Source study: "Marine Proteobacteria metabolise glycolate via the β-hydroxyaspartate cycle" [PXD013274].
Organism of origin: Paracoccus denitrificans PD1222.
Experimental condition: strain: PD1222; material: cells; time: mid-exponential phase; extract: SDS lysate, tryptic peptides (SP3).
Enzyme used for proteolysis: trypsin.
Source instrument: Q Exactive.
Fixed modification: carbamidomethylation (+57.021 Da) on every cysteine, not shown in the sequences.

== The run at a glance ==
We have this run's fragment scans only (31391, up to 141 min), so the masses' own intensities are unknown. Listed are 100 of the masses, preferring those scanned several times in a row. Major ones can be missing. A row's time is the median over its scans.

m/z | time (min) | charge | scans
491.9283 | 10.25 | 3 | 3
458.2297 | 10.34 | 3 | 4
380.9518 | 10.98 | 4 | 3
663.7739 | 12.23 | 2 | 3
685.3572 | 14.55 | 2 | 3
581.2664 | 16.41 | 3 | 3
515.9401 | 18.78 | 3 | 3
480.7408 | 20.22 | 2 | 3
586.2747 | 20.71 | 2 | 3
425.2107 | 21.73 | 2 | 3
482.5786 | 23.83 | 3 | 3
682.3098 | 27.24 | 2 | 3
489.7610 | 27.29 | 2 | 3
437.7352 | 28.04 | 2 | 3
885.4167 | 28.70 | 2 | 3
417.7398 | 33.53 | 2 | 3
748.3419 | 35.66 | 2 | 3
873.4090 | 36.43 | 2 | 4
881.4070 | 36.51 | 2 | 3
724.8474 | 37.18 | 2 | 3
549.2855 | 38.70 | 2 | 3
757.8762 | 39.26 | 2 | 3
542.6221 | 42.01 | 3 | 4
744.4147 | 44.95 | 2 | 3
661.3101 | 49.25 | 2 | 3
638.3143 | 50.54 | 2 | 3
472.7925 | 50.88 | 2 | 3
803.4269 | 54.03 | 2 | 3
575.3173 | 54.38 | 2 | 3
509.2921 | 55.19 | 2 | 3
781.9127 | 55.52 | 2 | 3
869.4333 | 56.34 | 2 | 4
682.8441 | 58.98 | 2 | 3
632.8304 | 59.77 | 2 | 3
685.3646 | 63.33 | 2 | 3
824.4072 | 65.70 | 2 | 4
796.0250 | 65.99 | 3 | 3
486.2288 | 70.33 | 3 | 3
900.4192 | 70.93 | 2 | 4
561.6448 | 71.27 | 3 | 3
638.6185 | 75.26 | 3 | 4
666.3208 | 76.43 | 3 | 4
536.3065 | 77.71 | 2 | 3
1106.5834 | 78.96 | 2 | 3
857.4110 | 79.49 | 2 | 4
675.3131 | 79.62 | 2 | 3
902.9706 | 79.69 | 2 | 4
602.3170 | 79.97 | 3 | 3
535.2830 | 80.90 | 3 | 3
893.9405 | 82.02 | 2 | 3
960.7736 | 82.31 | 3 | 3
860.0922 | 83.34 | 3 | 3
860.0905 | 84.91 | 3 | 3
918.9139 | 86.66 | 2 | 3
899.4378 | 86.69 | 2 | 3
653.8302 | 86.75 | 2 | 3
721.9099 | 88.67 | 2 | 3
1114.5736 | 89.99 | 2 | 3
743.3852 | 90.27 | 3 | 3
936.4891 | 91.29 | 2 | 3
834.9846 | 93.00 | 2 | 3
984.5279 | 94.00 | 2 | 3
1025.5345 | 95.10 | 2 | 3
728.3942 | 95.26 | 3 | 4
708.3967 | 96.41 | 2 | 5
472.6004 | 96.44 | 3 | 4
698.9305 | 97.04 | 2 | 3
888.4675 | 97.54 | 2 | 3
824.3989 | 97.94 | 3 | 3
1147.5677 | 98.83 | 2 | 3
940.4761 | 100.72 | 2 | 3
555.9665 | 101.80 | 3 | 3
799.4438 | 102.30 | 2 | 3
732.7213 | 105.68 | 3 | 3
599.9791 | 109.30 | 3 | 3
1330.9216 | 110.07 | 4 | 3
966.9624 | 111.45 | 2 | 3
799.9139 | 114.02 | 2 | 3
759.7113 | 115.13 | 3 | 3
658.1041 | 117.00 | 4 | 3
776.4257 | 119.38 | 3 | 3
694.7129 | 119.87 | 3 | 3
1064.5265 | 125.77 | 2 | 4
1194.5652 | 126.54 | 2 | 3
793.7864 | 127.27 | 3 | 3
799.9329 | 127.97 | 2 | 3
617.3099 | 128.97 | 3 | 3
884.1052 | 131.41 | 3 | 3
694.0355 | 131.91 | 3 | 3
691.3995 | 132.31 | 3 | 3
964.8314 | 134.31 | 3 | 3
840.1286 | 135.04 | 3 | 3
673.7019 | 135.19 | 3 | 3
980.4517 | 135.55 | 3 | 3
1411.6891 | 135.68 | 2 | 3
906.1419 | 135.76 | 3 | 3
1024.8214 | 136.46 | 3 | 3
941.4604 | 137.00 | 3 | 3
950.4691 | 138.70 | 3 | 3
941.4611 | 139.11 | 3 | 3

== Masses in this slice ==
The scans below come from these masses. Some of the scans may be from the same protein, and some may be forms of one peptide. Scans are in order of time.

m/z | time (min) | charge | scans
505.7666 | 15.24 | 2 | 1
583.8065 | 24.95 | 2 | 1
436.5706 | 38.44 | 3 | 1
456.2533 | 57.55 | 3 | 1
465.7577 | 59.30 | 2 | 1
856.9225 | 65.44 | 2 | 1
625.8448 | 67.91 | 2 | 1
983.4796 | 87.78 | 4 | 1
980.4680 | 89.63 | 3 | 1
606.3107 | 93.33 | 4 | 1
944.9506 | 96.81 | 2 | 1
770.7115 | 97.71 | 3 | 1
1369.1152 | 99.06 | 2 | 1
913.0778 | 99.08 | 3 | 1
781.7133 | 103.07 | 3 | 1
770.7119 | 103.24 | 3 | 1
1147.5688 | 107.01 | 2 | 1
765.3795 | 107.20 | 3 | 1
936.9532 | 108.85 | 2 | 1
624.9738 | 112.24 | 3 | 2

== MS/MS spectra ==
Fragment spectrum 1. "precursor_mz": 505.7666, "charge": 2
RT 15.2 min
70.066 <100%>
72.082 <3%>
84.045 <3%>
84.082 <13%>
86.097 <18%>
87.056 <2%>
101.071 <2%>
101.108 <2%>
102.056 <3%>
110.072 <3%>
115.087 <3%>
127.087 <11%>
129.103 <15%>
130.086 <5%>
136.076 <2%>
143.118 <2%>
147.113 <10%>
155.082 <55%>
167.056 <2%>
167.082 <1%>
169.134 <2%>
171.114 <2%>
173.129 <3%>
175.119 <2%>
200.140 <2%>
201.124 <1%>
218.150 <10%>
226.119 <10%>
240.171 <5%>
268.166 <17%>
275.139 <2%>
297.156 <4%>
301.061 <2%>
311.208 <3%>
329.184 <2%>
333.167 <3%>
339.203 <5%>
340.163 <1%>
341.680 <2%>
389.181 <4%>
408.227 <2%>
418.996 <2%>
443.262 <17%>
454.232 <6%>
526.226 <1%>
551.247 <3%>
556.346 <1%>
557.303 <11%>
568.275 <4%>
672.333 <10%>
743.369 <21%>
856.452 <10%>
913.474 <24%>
Best hit: PGLADNPQAK, probability 99%
From: Probable branched-chain-amino-acid aminotransferase (Pden_0798, A1B066)
Identified fragments: 70.066 Imm-P; 84.045 Imm-Q-17; 84.082 Imm-K-17; 86.097 Imm-L/I; 87.056 Imm-N; 101.071 Imm-Q; 101.108 Imm-K; 127.087 a2; 129.103 y1-18; 130.086 y1-17; 143.118 int(GL-28); 147.113 y1; 155.082 b2; 171.114 int(GL); 200.140 y2-18; 201.124 y2-17; 218.150 y2; 226.119 int(PQ); 240.171 a3; 268.166 b3; 297.156 int(PQA); 311.208 a4; 329.184 y3-17; 339.203 b4; 340.163 int(NPQ); 443.262 y4; 454.232 b5; 551.247 b6-17; 557.303 y5; 568.275 b6; 672.333 y6; 743.369 y7; 856.452 y8; 913.474 y9

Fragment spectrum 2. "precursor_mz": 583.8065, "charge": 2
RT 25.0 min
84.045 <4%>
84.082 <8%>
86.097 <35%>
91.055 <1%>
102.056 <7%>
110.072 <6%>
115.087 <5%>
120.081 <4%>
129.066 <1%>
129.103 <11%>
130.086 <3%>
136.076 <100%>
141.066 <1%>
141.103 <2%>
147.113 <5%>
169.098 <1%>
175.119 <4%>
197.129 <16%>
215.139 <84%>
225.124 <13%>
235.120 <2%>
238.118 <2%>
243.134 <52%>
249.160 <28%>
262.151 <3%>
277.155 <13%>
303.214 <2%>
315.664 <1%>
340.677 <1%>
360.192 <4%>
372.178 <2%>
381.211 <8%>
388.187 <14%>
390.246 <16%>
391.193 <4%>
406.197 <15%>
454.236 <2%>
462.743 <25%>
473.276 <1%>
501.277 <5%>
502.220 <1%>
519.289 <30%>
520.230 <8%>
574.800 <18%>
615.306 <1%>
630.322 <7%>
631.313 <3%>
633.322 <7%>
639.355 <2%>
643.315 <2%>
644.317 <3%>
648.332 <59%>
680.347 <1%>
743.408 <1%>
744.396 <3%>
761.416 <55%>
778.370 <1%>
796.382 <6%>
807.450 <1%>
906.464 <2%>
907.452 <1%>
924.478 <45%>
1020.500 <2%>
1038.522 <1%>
Best hit: ELYLEESRK, probability 99%
From: Probable branched-chain-amino-acid aminotransferase (Pden_0798, A1B066)
Identified fragments: 84.045 Imm-E-18; 84.082 Imm-K-17; 86.097 Imm-L/I; 102.056 a1; 129.103 y1-18; 130.086 y1-17; 136.076 Imm-Y; 147.113 y1; 215.139 a2; 225.124 b2-18; 243.134 b2; 249.160 int(LY-28); 277.155 int(LY); 303.214 y2; 315.664 y5-18(2+); 372.178 int(LEE); 381.211 y6(2+); 388.187 b3-18; 390.246 y3; 406.197 b3; 462.743 y7(2+); 501.277 y4-18; 574.800 prec-18(2+); 743.408 y6-18; 744.396 y6-17; 761.416 y6; 906.464 y7-18; 907.452 y7-17; 924.478 y7; 1020.500 b8

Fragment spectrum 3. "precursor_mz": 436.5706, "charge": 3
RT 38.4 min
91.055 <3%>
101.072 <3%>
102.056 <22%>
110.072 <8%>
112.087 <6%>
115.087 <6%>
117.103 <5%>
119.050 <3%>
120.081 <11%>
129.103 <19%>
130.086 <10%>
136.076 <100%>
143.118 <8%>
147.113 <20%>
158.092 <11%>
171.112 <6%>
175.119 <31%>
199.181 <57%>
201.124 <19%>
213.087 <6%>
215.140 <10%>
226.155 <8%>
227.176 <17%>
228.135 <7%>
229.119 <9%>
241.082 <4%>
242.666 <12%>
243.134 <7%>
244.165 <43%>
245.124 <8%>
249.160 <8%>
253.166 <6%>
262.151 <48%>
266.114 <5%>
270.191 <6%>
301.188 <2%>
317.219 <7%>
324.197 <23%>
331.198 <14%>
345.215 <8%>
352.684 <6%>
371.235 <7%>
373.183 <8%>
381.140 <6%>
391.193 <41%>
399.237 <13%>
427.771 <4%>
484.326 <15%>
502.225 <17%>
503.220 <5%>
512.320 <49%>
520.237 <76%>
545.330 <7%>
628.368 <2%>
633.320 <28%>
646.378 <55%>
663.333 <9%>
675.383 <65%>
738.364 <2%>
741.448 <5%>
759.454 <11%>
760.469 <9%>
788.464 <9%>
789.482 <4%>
Best hit: LRELYLEESR, probability 99%
From: Probable branched-chain-amino-acid aminotransferase (Pden_0798, A1B066)
Identified fragments: 102.056 Imm-E; 112.087 Imm-R-17; 136.076 Imm-Y; 158.092 y1-17; 175.119 y1; 215.140 int(EL-28); 243.134 int(EL); 245.124 y2-17; 253.166 b2-17; 262.151 y2; 270.191 b2; 373.183 y3-18; 391.193 y3; 399.237 b3; 484.326 a4; 502.225 y4-18; 512.320 b4; 520.237 y4; 633.320 y5; 675.383 b5; 760.469 a6; 788.464 b6

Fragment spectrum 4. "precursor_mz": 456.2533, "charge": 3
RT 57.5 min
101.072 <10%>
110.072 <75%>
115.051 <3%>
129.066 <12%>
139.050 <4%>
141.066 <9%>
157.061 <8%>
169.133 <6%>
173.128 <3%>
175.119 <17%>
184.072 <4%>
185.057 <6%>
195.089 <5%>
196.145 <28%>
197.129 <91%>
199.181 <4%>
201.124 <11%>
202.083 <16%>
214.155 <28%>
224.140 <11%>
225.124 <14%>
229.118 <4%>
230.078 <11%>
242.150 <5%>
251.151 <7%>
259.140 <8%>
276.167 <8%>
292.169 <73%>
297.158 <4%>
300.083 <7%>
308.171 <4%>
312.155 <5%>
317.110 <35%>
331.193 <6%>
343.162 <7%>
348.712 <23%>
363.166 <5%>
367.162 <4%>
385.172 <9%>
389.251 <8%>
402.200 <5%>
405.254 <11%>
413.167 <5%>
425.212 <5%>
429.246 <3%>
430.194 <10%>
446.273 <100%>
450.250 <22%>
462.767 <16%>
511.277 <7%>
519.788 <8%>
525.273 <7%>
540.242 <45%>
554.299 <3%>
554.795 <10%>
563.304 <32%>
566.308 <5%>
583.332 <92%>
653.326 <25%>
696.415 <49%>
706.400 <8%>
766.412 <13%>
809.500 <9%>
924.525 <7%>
Best hit: QLSNDILHGITR, probability 99%
From: Probable branched-chain-amino-acid aminotransferase (Pden_0798, A1B066)
Identified fragments: 101.072 a1; 110.072 Imm-H; 173.128 int(LS-28); 175.119 y1; 184.072 int(SN-18); 195.089 int(HG); 201.124 int(LS); 202.083 int(SN); 214.155 a2; 224.140 b2-18; 225.124 b2-17; 229.118 int(DI); 230.078 int(ND); 242.150 b2; 251.151 int(LH); 259.140 y2-17; 276.167 y2; 292.169 y5(2+); 308.171 int(LHG); 312.155 b3-17; 317.110 int(SND); 343.162 int(NDI); 348.712 y6(2+); 389.251 y3; 405.254 y7(2+); 425.212 b4-18; 429.246 y4-17; 430.194 int(LSND); 446.273 y4; 450.250 prec-18(3+); 462.767 y8(2+); 511.277 y9-17(2+); 519.788 y9(2+); 540.242 b5-18; 554.299 y10-18(2+); 554.795 y10-17(2+); 563.304 y10(2+); 566.308 y5-17; 583.332 y5; 653.326 b6-18; 696.415 y6; 766.412 b7-18; 809.500 y7; 924.525 y8

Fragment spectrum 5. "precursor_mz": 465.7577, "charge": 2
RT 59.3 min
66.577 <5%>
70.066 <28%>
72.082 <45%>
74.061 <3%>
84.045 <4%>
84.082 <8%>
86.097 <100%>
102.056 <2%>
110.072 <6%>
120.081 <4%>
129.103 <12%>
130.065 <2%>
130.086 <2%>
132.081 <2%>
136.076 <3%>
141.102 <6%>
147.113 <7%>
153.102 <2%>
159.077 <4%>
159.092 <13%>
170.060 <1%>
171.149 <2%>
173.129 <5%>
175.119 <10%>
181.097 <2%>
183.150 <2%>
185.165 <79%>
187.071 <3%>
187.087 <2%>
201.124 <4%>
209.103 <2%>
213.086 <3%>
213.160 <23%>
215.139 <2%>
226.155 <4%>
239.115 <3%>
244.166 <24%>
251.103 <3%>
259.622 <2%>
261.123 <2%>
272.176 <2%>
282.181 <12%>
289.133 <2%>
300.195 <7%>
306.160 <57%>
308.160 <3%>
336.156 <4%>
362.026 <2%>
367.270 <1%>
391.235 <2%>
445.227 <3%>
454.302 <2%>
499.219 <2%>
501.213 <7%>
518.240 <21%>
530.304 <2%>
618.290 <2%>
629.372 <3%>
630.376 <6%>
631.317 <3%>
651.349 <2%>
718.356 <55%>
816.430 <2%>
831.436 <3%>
Best hit: VISIPDMR, probability 99%
From: Probable branched-chain-amino-acid aminotransferase (Pden_0798, A1B066)
Identified fragments: 70.066 Imm-P; 72.082 Imm-V; 86.097 Imm-L/I; 173.129 int(IS-28); 175.119 y1; 185.165 a2; 201.124 int(IS); 213.086 int(PD); 213.160 b2; 259.622 y4(2+); 282.181 b3-18; 289.133 y2-17; 300.195 b3; 306.160 y2; 501.213 y4-17; 518.240 y4; 631.317 y5; 718.356 y6; 831.436 y7

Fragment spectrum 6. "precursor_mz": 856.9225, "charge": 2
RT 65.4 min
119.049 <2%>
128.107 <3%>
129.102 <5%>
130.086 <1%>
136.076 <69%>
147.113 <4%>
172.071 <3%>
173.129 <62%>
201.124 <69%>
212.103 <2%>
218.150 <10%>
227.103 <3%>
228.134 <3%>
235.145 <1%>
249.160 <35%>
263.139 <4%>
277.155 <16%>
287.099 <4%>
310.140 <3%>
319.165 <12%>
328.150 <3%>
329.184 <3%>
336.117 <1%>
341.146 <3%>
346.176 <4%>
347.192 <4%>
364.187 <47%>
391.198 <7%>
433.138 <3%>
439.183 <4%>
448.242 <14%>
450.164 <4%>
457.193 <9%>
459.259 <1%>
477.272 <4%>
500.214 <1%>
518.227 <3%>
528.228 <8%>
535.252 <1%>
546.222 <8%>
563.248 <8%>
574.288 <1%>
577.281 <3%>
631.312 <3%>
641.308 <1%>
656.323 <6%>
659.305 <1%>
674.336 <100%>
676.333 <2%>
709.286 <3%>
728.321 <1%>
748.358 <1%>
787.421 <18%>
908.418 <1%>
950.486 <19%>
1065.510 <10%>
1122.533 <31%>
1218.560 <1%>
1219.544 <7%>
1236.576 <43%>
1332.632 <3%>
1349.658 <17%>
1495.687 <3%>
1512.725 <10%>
Best hit: TVYLNGDYLPETEAK, probability 99%
From: Probable branched-chain-amino-acid aminotransferase (Pden_0798, A1B066)
Identified fragments: 129.102 y1-18; 130.086 y1-17; 136.076 Imm-Y; 147.113 y1; 172.071 int(NG); 173.129 a2; 201.124 b2; 218.150 y2; 227.103 int(PE); 228.134 int(LN); 235.145 int(VY-28); 249.160 int(YL-28); 263.139 int(VY); 277.155 int(YL); 287.099 int(NGD); 310.140 int(PET-18); 328.150 int(PET); 329.184 y3-18; 336.117 int(GDY); 346.176 b3-18; 347.192 y3; 364.187 b3; 391.198 int(YLN); 448.242 y4; 450.164 int(NGDY); 457.193 int(PETE); 459.259 b4-18; 477.272 b4; 528.228 int(PETEA); 574.288 b5-17; 577.281 y5; 631.312 b6-17; 656.323 y6-18; 674.336 y6; 748.358 y13-17(2+); 787.421 y7; 908.418 b8-18; 950.486 y8; 1065.510 y9; 1122.533 y10; 1218.560 y11-18; 1219.544 y11-17; 1236.576 y11; 1332.632 y12-17; 1349.658 y12; 1495.687 b13; 1512.725 y13

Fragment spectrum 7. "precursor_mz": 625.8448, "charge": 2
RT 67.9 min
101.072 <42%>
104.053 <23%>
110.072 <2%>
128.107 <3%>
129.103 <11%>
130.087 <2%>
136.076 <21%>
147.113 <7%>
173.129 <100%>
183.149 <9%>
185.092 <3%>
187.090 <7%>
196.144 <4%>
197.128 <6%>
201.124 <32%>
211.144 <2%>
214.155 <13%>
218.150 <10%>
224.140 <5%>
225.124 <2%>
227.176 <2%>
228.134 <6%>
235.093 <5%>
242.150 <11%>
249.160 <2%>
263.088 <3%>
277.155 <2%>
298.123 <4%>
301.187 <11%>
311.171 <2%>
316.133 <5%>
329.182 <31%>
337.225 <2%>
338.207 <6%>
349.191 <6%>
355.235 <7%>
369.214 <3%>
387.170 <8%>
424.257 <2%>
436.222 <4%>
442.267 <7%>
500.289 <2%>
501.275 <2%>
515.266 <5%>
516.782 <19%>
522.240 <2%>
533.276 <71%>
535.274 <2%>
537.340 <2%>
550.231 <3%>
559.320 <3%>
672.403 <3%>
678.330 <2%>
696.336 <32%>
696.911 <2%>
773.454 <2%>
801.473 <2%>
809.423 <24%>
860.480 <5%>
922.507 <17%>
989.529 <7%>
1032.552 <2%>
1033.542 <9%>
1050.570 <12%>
Best hit: TVQLLYPSMAK, probability 99%
From: Probable branched-chain-amino-acid aminotransferase (Pden_0798, A1B066)
Identified fragments: 101.072 Imm-Q; 104.053 Imm-M; 129.103 y1-18; 130.087 y1-17; 136.076 Imm-Y; 147.113 y1; 173.129 a2; 185.092 int(PS); 201.124 b2; 214.155 int(QL-28); 218.150 y2; 227.176 int(LL); 228.134 int(VQ); 242.150 int(QL); 249.160 int(LY-28); 277.155 int(LY); 298.123 int(PSM-18); 301.187 a3; 311.171 b3-18; 316.133 int(PSM); 329.182 b3; 349.191 y3; 355.235 int(QLL); 387.170 int(PSMA); 424.257 b4-18; 436.222 y4; 442.267 b4; 515.266 y5-18; 516.782 y9-18(2+); 533.276 y5; 537.340 b5-18; 678.330 y6-18; 696.336 y6; 809.423 y7; 922.507 y8; 1032.552 y9-18; 1033.542 b9; 1050.570 y9

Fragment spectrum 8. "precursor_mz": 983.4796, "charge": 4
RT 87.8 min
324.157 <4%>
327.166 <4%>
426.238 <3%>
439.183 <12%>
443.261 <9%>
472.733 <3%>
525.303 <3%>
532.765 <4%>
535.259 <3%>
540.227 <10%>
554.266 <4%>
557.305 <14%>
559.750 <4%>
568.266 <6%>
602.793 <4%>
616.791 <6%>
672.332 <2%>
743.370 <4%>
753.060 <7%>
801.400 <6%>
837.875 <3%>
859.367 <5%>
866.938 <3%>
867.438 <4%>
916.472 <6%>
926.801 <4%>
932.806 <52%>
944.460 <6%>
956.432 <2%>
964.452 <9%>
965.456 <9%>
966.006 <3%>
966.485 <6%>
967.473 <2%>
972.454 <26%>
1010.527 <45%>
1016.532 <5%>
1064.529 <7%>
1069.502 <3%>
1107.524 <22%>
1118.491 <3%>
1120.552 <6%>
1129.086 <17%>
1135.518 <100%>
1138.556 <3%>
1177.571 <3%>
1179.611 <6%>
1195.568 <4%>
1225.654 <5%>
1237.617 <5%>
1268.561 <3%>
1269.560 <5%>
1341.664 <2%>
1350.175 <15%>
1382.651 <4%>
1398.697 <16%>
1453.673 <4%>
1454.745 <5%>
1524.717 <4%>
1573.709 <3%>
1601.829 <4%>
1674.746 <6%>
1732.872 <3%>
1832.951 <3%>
Relative to scan 1, this peptide measures about 2920.37 Da heavier. Shared peaks include that scan's y4, y5, y6 and y7.
Best hit: GNPGDRDFIYPPEDTPQTVVMFTQSKPGLADNPQAK, probability 99%
From: Probable branched-chain-amino-acid aminotransferase (Pden_0798, A1B066)
Identified fragments: 324.157 int(PPE); 327.166 int(TPQ); 426.238 y4-17; 439.183 int(PPED); 443.261 y4; 525.303 int(PQTVV); 540.227 int(PPEDT); 557.305 y5; 559.750 b10-17(2+); 568.266 b10(2+); 616.791 b11(2+); 672.332 y6; 743.370 y7; 753.060 y21(3+); 837.875 b15(2+); 859.367 b8; 866.938 y16(2+); 867.438 y16(2+) M+1; 916.472 y17(2+); 932.806 y26(3+); 944.460 a9; 966.006 y18(2+); 972.454 b9; 1010.527 y10; 1016.532 y19(2+); 1107.524 a10; 1118.491 b10-17; 1129.086 y21(2+); 1135.518 b10; 1179.611 y22(2+); 1225.654 y12; 1341.664 y25-17(2+); 1350.175 y25(2+); 1398.697 y26(2+); 1601.829 y15; 1674.746 b15; 1732.872 y16

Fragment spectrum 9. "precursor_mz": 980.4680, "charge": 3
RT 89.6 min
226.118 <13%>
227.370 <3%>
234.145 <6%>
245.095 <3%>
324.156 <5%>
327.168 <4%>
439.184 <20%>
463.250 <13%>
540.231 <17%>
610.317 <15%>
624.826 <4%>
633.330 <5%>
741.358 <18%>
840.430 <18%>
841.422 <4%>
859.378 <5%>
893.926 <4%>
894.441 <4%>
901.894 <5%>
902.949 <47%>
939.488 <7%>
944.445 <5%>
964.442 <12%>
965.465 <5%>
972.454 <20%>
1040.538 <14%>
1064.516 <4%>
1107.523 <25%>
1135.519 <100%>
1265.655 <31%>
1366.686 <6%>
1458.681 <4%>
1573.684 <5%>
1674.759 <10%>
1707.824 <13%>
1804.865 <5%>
Relative to scan 8, the neutral mass is about 991.51 Da lighter. The peaks in common include scan 8's b8, b9, b10 and b15. Moved by the same mass, divided by the ion's charge: that scan's y12 to 234.145 (y2 here), y15 to 610.317 (y5 here), y16 to 741.358 (y6 here), y21(2+) to 633.330 (y11(2+) here), y26(2+) to 902.949 (y16(2+) here).
Best hit: GNPGDRDFIYPPEDTPQTVVMFTQSK, probability 99%
From: Probable branched-chain-amino-acid aminotransferase (Pden_0798, A1B066)
Identified fragments: 226.118 int(PQ); 234.145 y2; 324.156 int(PPE); 327.168 int(TPQ); 439.184 int(PPED); 463.250 y4; 540.231 int(PPEDT); 610.317 y5; 624.826 y11-17(2+); 633.330 y11(2+); 741.358 y6; 840.430 y7; 859.378 b8; 893.926 y16-18(2+); 894.441 y16-17(2+); 902.949 y16(2+); 939.488 y8; 972.454 b9; 1040.538 y9; 1107.523 a10; 1135.519 b10; 1265.655 y11; 1366.686 y12; 1458.681 b13; 1573.684 b14; 1674.759 b15; 1707.824 y15; 1804.865 y16

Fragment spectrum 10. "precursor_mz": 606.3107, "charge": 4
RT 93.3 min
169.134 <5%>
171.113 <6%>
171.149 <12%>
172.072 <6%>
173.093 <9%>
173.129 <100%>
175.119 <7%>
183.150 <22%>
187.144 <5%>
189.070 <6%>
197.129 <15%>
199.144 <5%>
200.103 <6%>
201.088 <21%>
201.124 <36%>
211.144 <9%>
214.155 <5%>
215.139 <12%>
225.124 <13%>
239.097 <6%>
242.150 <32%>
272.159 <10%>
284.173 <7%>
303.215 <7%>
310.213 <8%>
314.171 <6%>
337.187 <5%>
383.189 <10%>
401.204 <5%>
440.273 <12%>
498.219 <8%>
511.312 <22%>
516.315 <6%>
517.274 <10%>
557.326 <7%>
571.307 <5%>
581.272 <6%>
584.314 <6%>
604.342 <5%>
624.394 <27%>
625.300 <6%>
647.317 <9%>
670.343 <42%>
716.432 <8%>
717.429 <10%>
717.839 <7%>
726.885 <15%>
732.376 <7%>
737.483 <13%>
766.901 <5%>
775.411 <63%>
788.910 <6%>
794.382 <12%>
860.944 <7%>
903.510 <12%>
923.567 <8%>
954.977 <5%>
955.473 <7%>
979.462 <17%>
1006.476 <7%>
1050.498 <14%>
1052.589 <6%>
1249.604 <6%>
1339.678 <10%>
Best hit: SLAELGMGNPLGDDEWLLAHRK, probability 99%
From: Probable branched-chain-amino-acid aminotransferase (Pden_0798, A1B066)
Identified fragments: 171.113 int(LG); 172.072 int(GN); 173.093 int(AE-28); 173.129 a2; 183.150 int(PL-28); 189.070 int(GM); 201.088 int(AE); 201.124 b2; 211.144 int(PL); 272.159 b3; 303.215 y2; 314.171 int(LAE); 383.189 b4-18; 401.204 b4; 440.273 y3; 498.219 int(PLGDD); 511.312 y4; 517.274 y13(3+); 571.307 b6; 584.314 y9(2+); 624.394 y5; 670.343 y11(2+); 726.885 y12(2+); 737.483 y6; 766.901 y13-17(2+); 775.411 y13(2+); 860.944 y15(2+); 923.567 y7; 954.977 y17(2+); 955.473 y17(2+) M+1; 1052.589 y8; 1339.678 y11
Another precursor seems to contribute: IQLTLAQAGQFYAEHK [z=3] - 242.150 b2; 284.173 y2; 647.317 y5; 794.382 y6; 979.462 y8; 1050.498 y9; 1249.604 y11

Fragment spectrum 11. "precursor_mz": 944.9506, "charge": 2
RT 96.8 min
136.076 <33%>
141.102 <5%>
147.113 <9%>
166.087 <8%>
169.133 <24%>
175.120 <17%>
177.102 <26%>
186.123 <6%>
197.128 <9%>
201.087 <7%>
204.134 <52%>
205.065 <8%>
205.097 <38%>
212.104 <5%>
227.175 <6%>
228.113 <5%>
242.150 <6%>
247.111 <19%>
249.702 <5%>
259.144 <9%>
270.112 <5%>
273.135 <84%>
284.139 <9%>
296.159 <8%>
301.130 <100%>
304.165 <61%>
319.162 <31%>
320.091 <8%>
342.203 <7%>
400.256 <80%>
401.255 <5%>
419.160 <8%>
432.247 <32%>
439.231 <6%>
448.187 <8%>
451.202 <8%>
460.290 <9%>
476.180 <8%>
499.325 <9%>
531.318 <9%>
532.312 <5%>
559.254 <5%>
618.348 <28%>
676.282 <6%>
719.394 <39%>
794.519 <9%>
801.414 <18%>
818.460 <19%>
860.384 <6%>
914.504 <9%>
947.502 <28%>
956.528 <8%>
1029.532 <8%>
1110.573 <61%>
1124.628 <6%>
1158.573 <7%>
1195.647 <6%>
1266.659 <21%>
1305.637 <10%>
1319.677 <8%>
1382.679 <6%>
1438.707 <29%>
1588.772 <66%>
Best hit: GFVM(+15.99)GDGVYEVTSVLDGK, probability 99%
From: Probable branched-chain-amino-acid aminotransferase (Pden_0798, A1B066)
Identified fragments: 136.076 Imm-Y; 147.113 y1; 177.102 a2; 186.123 y2-18; 204.134 y2; 205.065 int(M(+15.99)G); 205.097 b2; 247.111 int(VM(+15.99)); 304.165 b3; 319.162 y3; 320.091 int(M(+15.99)GD); 419.160 int(VM(+15.99)GD); 432.247 y4; 451.202 b4; 531.318 y5; 559.254 b6-64; 618.348 y6; 719.394 y7; 818.460 y8; 947.502 y9; 1110.573 y10; 1266.659 y12; 1438.707 y14
Another precursor seems to contribute: EALADAGYSEDEYLLATDNPVVVPVGK [z=3] - 201.087 b2; 400.256 y4; 499.325 y5; 794.519 y8; 1124.628 y11

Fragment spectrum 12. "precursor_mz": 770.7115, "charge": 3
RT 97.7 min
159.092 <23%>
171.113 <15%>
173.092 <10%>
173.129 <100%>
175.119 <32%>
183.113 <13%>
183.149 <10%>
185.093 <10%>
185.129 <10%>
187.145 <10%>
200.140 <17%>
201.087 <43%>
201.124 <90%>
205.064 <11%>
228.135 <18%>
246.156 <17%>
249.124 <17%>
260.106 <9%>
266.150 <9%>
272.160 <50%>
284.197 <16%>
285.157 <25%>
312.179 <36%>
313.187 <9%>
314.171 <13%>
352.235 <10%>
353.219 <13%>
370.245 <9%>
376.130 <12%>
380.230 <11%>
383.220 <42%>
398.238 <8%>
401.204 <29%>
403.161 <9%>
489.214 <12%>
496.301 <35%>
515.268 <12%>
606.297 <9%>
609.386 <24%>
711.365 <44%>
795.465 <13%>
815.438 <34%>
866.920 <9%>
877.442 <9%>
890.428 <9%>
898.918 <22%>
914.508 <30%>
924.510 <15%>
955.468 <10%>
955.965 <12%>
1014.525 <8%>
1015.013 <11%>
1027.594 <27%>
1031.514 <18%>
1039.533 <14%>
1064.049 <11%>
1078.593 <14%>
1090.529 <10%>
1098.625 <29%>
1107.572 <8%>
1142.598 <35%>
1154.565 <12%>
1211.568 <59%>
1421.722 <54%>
Relative to scan 10, this peptide measures about 112.10 Da lighter. Shared peaks include that scan's b2, b3 and b4. Moved by the same mass, divided by the ion's charge: that scan's y17(2+) to 898.918 (y16(2+) here).
Best hit: SLAELGM(+15.99)GNPLGDDEWLLAHR, probability 99%
From: Probable branched-chain-amino-acid aminotransferase (Pden_0798, A1B066)
Identified fragments: 159.092 Imm-W; 171.113 int(LG); 173.092 int(AE-28); 173.129 a2; 175.119 y1; 183.113 b2-18; 185.129 int(LA); 201.087 int(AE); 201.124 b2; 205.064 int(GM(+15.99)); 272.160 b3; 312.179 y2; 314.171 int(LAE); 376.130 int(GM(+15.99)GN); 383.220 y3; 398.238 y6(2+); 401.204 b4; 496.301 y4; 606.297 y10(2+); 609.386 y5; 711.365 y12(2+); 795.465 y6; 898.918 y16(2+); 924.510 y7; 955.468 y17(2+); 955.965 y17(2+) M+1; 1039.533 y8; 1154.565 y9; 1421.722 y12

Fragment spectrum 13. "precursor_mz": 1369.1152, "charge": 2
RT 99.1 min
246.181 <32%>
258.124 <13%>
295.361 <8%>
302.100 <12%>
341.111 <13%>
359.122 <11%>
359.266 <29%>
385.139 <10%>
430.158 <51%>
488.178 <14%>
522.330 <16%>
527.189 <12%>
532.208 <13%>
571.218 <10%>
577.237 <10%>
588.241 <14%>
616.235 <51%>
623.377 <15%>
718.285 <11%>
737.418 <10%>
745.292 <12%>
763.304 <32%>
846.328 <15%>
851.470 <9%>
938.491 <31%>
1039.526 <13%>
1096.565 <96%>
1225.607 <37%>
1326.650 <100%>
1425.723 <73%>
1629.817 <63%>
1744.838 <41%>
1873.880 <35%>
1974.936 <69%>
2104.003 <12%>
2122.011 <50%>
Best hit: GADDAWFTEDGFVTEGTSNNTYIVK, probability 99%
From: Probable branched-chain-amino-acid aminotransferase (Pden_0798, A1B066)
Identified fragments: 246.181 y2; 258.124 int(AW); 302.100 int(ADD); 341.111 b4-18; 359.122 b4; 359.266 y3; 430.158 b5; 488.178 int(DDAW); 522.330 y4; 588.241 a6; 616.235 b6; 623.377 y5; 737.418 y6; 745.292 b7-18; 763.304 b7; 851.470 y7; 938.491 y8; 1096.565 y10; 1225.607 y11; 1326.650 y12; 1425.723 y13; 1629.817 y15; 1744.838 y16; 1873.880 y17; 1974.936 y18; 2104.003 y19-18; 2122.011 y19

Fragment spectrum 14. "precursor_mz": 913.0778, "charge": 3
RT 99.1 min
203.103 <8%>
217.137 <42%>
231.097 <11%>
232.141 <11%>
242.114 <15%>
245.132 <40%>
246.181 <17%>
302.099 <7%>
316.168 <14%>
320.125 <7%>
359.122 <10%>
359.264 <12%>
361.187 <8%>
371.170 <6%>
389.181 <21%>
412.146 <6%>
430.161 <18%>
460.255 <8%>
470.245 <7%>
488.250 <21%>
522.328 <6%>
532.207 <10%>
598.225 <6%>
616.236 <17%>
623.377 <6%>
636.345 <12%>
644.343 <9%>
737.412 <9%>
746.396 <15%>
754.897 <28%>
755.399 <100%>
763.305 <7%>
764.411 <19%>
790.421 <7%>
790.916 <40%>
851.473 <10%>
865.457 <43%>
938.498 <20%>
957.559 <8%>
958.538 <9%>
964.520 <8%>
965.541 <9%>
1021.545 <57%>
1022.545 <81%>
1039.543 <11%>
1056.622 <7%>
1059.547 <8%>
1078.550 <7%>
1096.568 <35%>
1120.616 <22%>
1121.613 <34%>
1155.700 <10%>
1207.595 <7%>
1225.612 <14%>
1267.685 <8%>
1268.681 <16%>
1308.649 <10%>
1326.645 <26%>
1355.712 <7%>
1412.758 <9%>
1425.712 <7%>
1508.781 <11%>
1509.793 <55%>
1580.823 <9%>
Same neutral mass as scan 13, in a different charge state and at about the same time. Shared peaks include scan 13's y5, y6, y7, y8, y10, y11, y12 and y13.
Best hit: GADDAWFTEDGFVTEGTSNNTYIVK, probability 99%
From: Probable branched-chain-amino-acid aminotransferase (Pden_0798, A1B066)
Identified fragments: 246.181 y2; 302.099 int(ADD); 320.125 int(DGF); 359.122 b4; 359.264 y3; 412.146 b5-18; 430.161 b5; 522.328 y4; 598.225 b6-18; 616.236 b6; 623.377 y5; 737.412 y6; 763.305 b7; 851.473 y7; 938.498 y8; 1021.545 y9-18; 1039.543 y9; 1078.550 y10-18; 1096.568 y10; 1207.595 y11-18; 1225.612 y11; 1308.649 y12-18; 1326.645 y12; 1425.712 y13
Another precursor seems to contribute: MIAPGSFVGVTGASGFIGR [z=2] - 232.141 y2; 245.132 b2; 316.168 b3; 470.245 b5; 636.345 y6; 764.411 y8; 865.457 y9; 964.520 y10; 1120.616 y12; 1267.685 y13; 1508.781 y16

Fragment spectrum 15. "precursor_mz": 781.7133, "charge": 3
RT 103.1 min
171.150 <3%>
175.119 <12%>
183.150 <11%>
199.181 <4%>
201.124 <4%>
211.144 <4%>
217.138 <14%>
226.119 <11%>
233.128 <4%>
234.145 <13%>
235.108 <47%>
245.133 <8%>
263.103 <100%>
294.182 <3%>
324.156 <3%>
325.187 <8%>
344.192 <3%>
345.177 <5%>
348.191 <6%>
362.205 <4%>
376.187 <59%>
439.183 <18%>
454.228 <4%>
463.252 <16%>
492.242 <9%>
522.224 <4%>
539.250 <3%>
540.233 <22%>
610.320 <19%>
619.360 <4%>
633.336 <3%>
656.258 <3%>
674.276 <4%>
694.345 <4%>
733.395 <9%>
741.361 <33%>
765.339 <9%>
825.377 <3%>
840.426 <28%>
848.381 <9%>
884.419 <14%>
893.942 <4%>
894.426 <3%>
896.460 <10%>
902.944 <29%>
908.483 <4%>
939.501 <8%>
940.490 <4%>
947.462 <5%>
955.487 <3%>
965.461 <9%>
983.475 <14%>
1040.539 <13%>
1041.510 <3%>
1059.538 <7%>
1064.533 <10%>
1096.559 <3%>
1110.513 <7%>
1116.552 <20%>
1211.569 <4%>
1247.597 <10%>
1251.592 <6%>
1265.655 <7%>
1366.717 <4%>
Against scan 9, the neutral mass is about 596.26 Da lighter. The peaks in common include scan 9's y5, y6, y7, y8, y9, y11, y11(2+) and y16(2+). Shifted by that mass: that scan's b9 to 376.187 (b3 here), b10 to 539.250 (b4 here).
Best hit: DFIYPPEDTPQTVVMFTQSK, probability 99%
From: Probable branched-chain-amino-acid aminotransferase (Pden_0798, A1B066)
Identified fragments: 201.124 int(TV); 226.119 int(PQ); 234.145 y2; 235.108 a2; 263.103 b2; 324.156 int(PPE); 344.192 y3-18; 345.177 y3-17; 348.191 a3; 362.205 y3; 376.187 b3; 439.183 int(PPED); 463.252 y4; 539.250 b4; 540.233 int(PPEDT); 610.320 y5; 633.336 y11(2+); 694.345 y18(3+); 741.361 y6; 840.426 y7; 893.942 y16-18(2+); 894.426 y16-17(2+); 902.944 y16(2+); 939.501 y8; 1040.539 y9; 1265.655 y11; 1366.717 y12

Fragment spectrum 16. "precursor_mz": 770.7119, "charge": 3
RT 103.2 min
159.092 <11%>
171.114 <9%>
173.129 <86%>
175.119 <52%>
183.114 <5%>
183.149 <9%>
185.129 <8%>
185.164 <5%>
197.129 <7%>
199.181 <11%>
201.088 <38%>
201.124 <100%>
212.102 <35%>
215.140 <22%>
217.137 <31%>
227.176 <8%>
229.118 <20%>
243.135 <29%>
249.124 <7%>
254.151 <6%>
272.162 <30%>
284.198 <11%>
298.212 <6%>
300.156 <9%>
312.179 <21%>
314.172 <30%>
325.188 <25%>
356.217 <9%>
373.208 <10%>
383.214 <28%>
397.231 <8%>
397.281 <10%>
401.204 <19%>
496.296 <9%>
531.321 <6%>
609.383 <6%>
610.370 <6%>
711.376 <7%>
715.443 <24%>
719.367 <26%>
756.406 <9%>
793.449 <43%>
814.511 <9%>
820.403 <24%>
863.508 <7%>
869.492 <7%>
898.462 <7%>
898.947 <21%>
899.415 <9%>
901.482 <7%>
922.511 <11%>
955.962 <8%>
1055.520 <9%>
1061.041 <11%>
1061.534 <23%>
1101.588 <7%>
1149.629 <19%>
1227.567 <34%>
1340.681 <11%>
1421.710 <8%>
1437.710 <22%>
The same precursor as scan 12, but 6 min later. A modification may sit on another residue here, which would move the fragments between the two sites. The peaks in common include that scan's b2, b3, b4, y1, y2, y3, y4 and y5.
Best hit: SLAELGMGNPLGDDEW(+15.99)LLAHR, probability 75% or SLAELGM(+15.99)GNPLGDDEWLLAHR, probability 25%
The peaks do not settle the modification site.
From: Probable branched-chain-amino-acid aminotransferase (Pden_0798, A1B066)
Identified fragments for the first candidate: 159.092 Imm-W; 171.114 int(LG); 173.129 a2; 175.119 y1; 183.114 b2-18; 185.129 int(LA); 199.181 int(LL-28); 201.088 int(AE); 201.124 b2; 212.102 int(NP); 215.140 int(EL-28); 227.176 int(LL); 243.135 int(EL); 254.151 b3-18; 272.162 b3; 298.212 int(LLA); 300.156 int(ELG); 312.179 y2; 314.172 int(LAE); 325.188 int(NPL); 373.208 a4; 383.214 y3; 401.204 b4; 496.296 y4; 609.383 y5; 719.367 y12(2+); 1055.520 y8; 1227.567 y10; 1340.681 y11; 1437.710 y12

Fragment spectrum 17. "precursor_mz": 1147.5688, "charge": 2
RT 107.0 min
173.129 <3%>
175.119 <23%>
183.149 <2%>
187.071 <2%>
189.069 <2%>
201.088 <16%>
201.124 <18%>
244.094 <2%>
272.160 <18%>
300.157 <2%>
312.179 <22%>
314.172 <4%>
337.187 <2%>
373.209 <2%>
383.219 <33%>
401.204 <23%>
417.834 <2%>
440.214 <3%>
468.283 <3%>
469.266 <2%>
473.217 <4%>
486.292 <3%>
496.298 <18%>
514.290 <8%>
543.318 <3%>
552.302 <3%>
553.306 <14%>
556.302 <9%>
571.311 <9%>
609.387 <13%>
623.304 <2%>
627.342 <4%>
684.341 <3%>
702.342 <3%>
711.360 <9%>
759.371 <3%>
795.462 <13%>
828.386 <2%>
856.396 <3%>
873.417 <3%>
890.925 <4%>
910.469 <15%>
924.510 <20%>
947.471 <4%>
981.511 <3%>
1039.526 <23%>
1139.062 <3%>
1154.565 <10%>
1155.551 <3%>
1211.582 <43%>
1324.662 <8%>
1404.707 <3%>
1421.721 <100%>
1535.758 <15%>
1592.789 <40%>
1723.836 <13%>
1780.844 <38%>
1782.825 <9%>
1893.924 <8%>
Relative to scan 12, the neutral mass is about 15.99 Da lighter. The peaks in common include that scan's y4, y5, y6, y7, y8, y9, y12 and y12(2+). Moved by the same mass, divided by the ion's charge: scan 12's y16(2+) to 890.925, y17(2+) to 947.471.
Best hit: SLAELGMGNPLGDDEWLLAHR, probability 99%
From: Probable branched-chain-amino-acid aminotransferase (Pden_0798, A1B066)
Identified fragments: 173.129 a2; 175.119 y1; 189.069 int(GM); 201.088 int(AE); 201.124 b2; 272.160 b3; 300.157 int(ELG); 312.179 y2; 314.172 int(LAE); 373.209 a4; 383.219 y3; 401.204 b4; 486.292 a5; 496.298 y4; 514.290 b5; 543.318 a6; 553.306 b6-18; 571.311 b6; 609.387 y5; 684.341 b7-18; 702.342 b7; 711.360 y12(2+); 759.371 b8; 795.462 y6; 856.396 b9-17; 873.417 b9; 890.925 y16(2+); 924.510 y7; 947.471 y17(2+); 1039.526 y8; 1139.062 prec-17(2+); 1154.565 y9; 1211.582 y10; 1324.662 y11; 1404.707 y12-17; 1421.721 y12; 1535.758 y13; 1592.789 y14; 1723.836 y15; 1780.844 y16; 1893.924 y17

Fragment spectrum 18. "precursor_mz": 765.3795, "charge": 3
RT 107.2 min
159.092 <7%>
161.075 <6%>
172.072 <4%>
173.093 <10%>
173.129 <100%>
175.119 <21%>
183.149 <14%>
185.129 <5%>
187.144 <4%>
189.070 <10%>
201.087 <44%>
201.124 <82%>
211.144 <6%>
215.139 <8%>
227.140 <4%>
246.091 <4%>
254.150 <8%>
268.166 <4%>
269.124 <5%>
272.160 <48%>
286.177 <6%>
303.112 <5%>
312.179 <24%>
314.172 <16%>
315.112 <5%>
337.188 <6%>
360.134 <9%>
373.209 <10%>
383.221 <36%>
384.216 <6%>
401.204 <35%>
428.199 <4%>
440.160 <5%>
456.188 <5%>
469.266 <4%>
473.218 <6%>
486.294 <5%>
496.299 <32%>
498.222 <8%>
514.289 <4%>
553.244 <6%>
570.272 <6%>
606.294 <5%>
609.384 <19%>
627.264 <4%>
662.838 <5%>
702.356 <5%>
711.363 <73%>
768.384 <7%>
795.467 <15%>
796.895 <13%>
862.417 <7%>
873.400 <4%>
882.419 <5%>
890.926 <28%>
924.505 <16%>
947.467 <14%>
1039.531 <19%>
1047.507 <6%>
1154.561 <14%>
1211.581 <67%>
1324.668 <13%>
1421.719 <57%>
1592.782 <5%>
Same neutral mass as scan 17, at another charge and at about the same time. Recurring here: that scan's y9, y10, y11, y12, y12(2+), y14, y16(2+) and y17(2+).
Best hit: SLAELGMGNPLGDDEWLLAHR, probability 99%
From: Probable branched-chain-amino-acid aminotransferase (Pden_0798, A1B066)
Identified fragments: 159.092 Imm-W; 161.075 int(GM-28); 172.072 int(GN); 173.093 int(AE-28); 173.129 a2; 175.119 y1; 183.149 int(PL-28); 185.129 int(LA); 189.070 int(GM); 201.087 int(AE); 201.124 b2; 211.144 int(PL); 246.091 int(GMG); 254.150 b3-18; 268.166 int(PLG); 269.124 int(GNP); 272.160 b3; 303.112 int(MGN); 312.179 y2; 314.172 int(LAE); 360.134 int(GMGN); 373.209 a4; 401.204 b4; 486.294 a5; 496.299 y4; 498.222 int(PLGDD); 514.289 b5; 606.294 y10(2+); 609.384 y5; 627.264 int(PLGDDE); 662.838 y11(2+); 702.356 b7; 711.363 y12(2+); 768.384 y13(2+); 795.467 y6; 796.895 y14(2+); 862.417 y15(2+); 882.419 y16-17(2+); 890.926 y16(2+); 924.505 y7; 947.467 y17(2+); 1039.531 y8; 1047.507 y19(2+); 1154.561 y9; 1211.581 y10; 1324.668 y11; 1421.719 y12; 1592.782 y14

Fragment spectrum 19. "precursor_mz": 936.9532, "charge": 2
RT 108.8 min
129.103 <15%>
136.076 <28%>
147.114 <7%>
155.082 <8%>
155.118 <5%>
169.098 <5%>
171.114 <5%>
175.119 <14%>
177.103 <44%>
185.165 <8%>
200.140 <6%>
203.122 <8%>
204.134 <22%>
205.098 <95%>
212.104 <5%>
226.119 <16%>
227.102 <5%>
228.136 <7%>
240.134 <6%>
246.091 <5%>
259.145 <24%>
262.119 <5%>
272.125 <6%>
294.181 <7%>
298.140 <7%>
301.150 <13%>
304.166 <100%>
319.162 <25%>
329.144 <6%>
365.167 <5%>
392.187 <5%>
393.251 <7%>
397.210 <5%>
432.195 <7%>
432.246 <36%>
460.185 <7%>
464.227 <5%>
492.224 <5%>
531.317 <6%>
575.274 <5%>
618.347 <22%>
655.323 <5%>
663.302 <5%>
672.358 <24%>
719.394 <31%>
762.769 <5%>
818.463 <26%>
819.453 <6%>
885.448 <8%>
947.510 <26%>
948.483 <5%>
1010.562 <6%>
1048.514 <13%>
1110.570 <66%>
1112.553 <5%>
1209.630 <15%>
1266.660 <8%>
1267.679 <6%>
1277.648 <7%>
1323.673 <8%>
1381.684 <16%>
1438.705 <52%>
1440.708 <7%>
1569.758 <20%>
Relative to scan 11, the neutral mass is about 15.99 Da lighter. Recurring here: that scan's y5, y6, y7, y8, y9, y10, y12 and y14.
Best hit: GFVMGDGVYEVTSVLDGK, probability 99%
From: Probable branched-chain-amino-acid aminotransferase (Pden_0798, A1B066)
Identified fragments: 129.103 y1-18; 136.076 Imm-Y; 147.114 y1; 177.103 a2; 204.134 y2; 205.098 b2; 272.125 int(DGV); 301.150 y3-18; 304.166 b3; 319.162 y3; 329.144 int(GDGV); 432.246 y4; 492.224 b5; 531.317 y5; 618.347 y6; 719.394 y7; 818.463 y8; 947.510 y9; 1110.570 y10; 1209.630 y11; 1266.660 y12; 1381.684 y13; 1438.705 y14; 1569.758 y15

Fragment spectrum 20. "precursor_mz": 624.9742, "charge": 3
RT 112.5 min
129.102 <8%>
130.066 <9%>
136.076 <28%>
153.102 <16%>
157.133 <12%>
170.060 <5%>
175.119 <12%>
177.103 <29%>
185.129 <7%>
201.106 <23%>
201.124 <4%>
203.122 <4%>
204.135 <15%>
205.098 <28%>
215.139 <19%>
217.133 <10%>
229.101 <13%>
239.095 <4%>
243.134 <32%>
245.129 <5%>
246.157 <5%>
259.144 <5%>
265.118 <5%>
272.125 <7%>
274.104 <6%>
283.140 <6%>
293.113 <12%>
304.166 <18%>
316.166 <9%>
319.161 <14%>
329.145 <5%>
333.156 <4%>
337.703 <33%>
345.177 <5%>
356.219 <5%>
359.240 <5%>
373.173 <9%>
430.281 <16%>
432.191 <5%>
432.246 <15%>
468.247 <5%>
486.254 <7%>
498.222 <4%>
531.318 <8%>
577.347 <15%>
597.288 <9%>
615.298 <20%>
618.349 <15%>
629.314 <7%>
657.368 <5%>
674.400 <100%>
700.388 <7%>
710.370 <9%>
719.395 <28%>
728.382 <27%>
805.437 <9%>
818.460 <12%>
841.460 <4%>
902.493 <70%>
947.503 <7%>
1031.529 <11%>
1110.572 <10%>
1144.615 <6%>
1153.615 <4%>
Same neutral mass as scan 19, at another charge, but 4 min later. Recurring here: scan 19's y3, y4, y5, y6, y7, y8, y9 and y10.
Best hit: GFVMGDGVYEVTSVLDGK, probability 99%
From: Probable branched-chain-amino-acid aminotransferase (Pden_0798, A1B066)
Identified fragments: 129.102 y1-18; 136.076 Imm-Y; 177.103 a2; 204.135 y2; 205.098 b2; 272.125 int(DGV); 304.166 b3; 319.161 y3; 329.145 int(GDGV); 432.246 y4; 531.318 y5; 618.349 y6; 719.395 y7; 818.460 y8; 947.503 y9; 1110.572 y10
Another precursor seems to contribute: IEITDGVIEPMPFAIAR [z=3] - 175.119 y1; 243.134 b2; 246.157 y2; 356.219 b3; 359.240 y3; 430.281 y4; 577.347 y5; 629.314 b6; 674.400 y6; 728.382 b7; 805.437 y7; 902.493 y8; 1144.615 y10

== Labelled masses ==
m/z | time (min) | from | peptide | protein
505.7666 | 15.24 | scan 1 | PGLADNPQAK | Probable branched-chain-amino-acid aminotransferase (A1B066)
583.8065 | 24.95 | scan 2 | ELYLEESRK | Probable branched-chain-amino-acid aminotransferase (A1B066)
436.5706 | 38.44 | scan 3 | LRELYLEESR | Probable branched-chain-amino-acid aminotransferase (A1B066)
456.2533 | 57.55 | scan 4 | QLSNDILHGITR | Probable branched-chain-amino-acid aminotransferase (A1B066)
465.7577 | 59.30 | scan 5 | VISIPDMR | Probable branched-chain-amino-acid aminotransferase (A1B066)
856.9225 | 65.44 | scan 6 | TVYLNGDYLPETEAK | Probable branched-chain-amino-acid aminotransferase (A1B066)
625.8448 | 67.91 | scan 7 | TVQLLYPSMAK | Probable branched-chain-amino-acid aminotransferase (A1B066)
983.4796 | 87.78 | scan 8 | GNPGDRDFIYPPEDTPQTVVMFTQSKPGLADNPQAK | Probable branched-chain-amino-acid aminotransferase (A1B066)
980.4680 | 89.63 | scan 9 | GNPGDRDFIYPPEDTPQTVVMFTQSK | Probable branched-chain-amino-acid aminotransferase (A1B066)
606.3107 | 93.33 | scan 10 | SLAELGMGNPLGDDEWLLAHRK | Probable branched-chain-amino-acid aminotransferase (A1B066)
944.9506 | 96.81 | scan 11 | GFVM(+15.99)GDGVYEVTSVLDGK | Probable branched-chain-amino-acid aminotransferase (A1B066)
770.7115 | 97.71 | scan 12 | SLAELGM(+15.99)GNPLGDDEWLLAHR | Probable branched-chain-amino-acid aminotransferase (A1B066)
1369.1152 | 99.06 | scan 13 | GADDAWFTEDGFVTEGTSNNTYIVK | Probable branched-chain-amino-acid aminotransferase (A1B066)
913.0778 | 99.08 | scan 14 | GADDAWFTEDGFVTEGTSNNTYIVK | Probable branched-chain-amino-acid aminotransferase (A1B066)
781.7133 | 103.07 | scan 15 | DFIYPPEDTPQTVVMFTQSK | Probable branched-chain-amino-acid aminotransferase (A1B066)
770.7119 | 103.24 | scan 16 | SLAELGMGNPLGDDEW(+15.99)LLAHR (site uncertain) | Probable branched-chain-amino-acid aminotransferase (A1B066)
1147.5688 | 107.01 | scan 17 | SLAELGMGNPLGDDEWLLAHR | Probable branched-chain-amino-acid aminotransferase (A1B066)
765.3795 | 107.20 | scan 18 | SLAELGMGNPLGDDEWLLAHR | Probable branched-chain-amino-acid aminotransferase (A1B066)
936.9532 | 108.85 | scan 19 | GFVMGDGVYEVTSVLDGK | Probable branched-chain-amino-acid aminotransferase (A1B066)
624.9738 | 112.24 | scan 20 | GFVMGDGVYEVTSVLDGK | Probable branched-chain-amino-acid aminotransferase (A1B066)

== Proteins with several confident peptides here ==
- Scans 1, 2, 3, 4, 5, 6, 7, 8, 9, 10, 11, 12, 13, 14, 15, 16, 17, 18, 19 and 20: 14 peptides of Probable branched-chain-amino-acid aminotransferase (Pden_0798, A1B066). These scans cover residues 4-18, 25-42, 56-77, 96-131, 136-143, 151-161, 168-192, 200-211 and 273-283 of its 286 residues.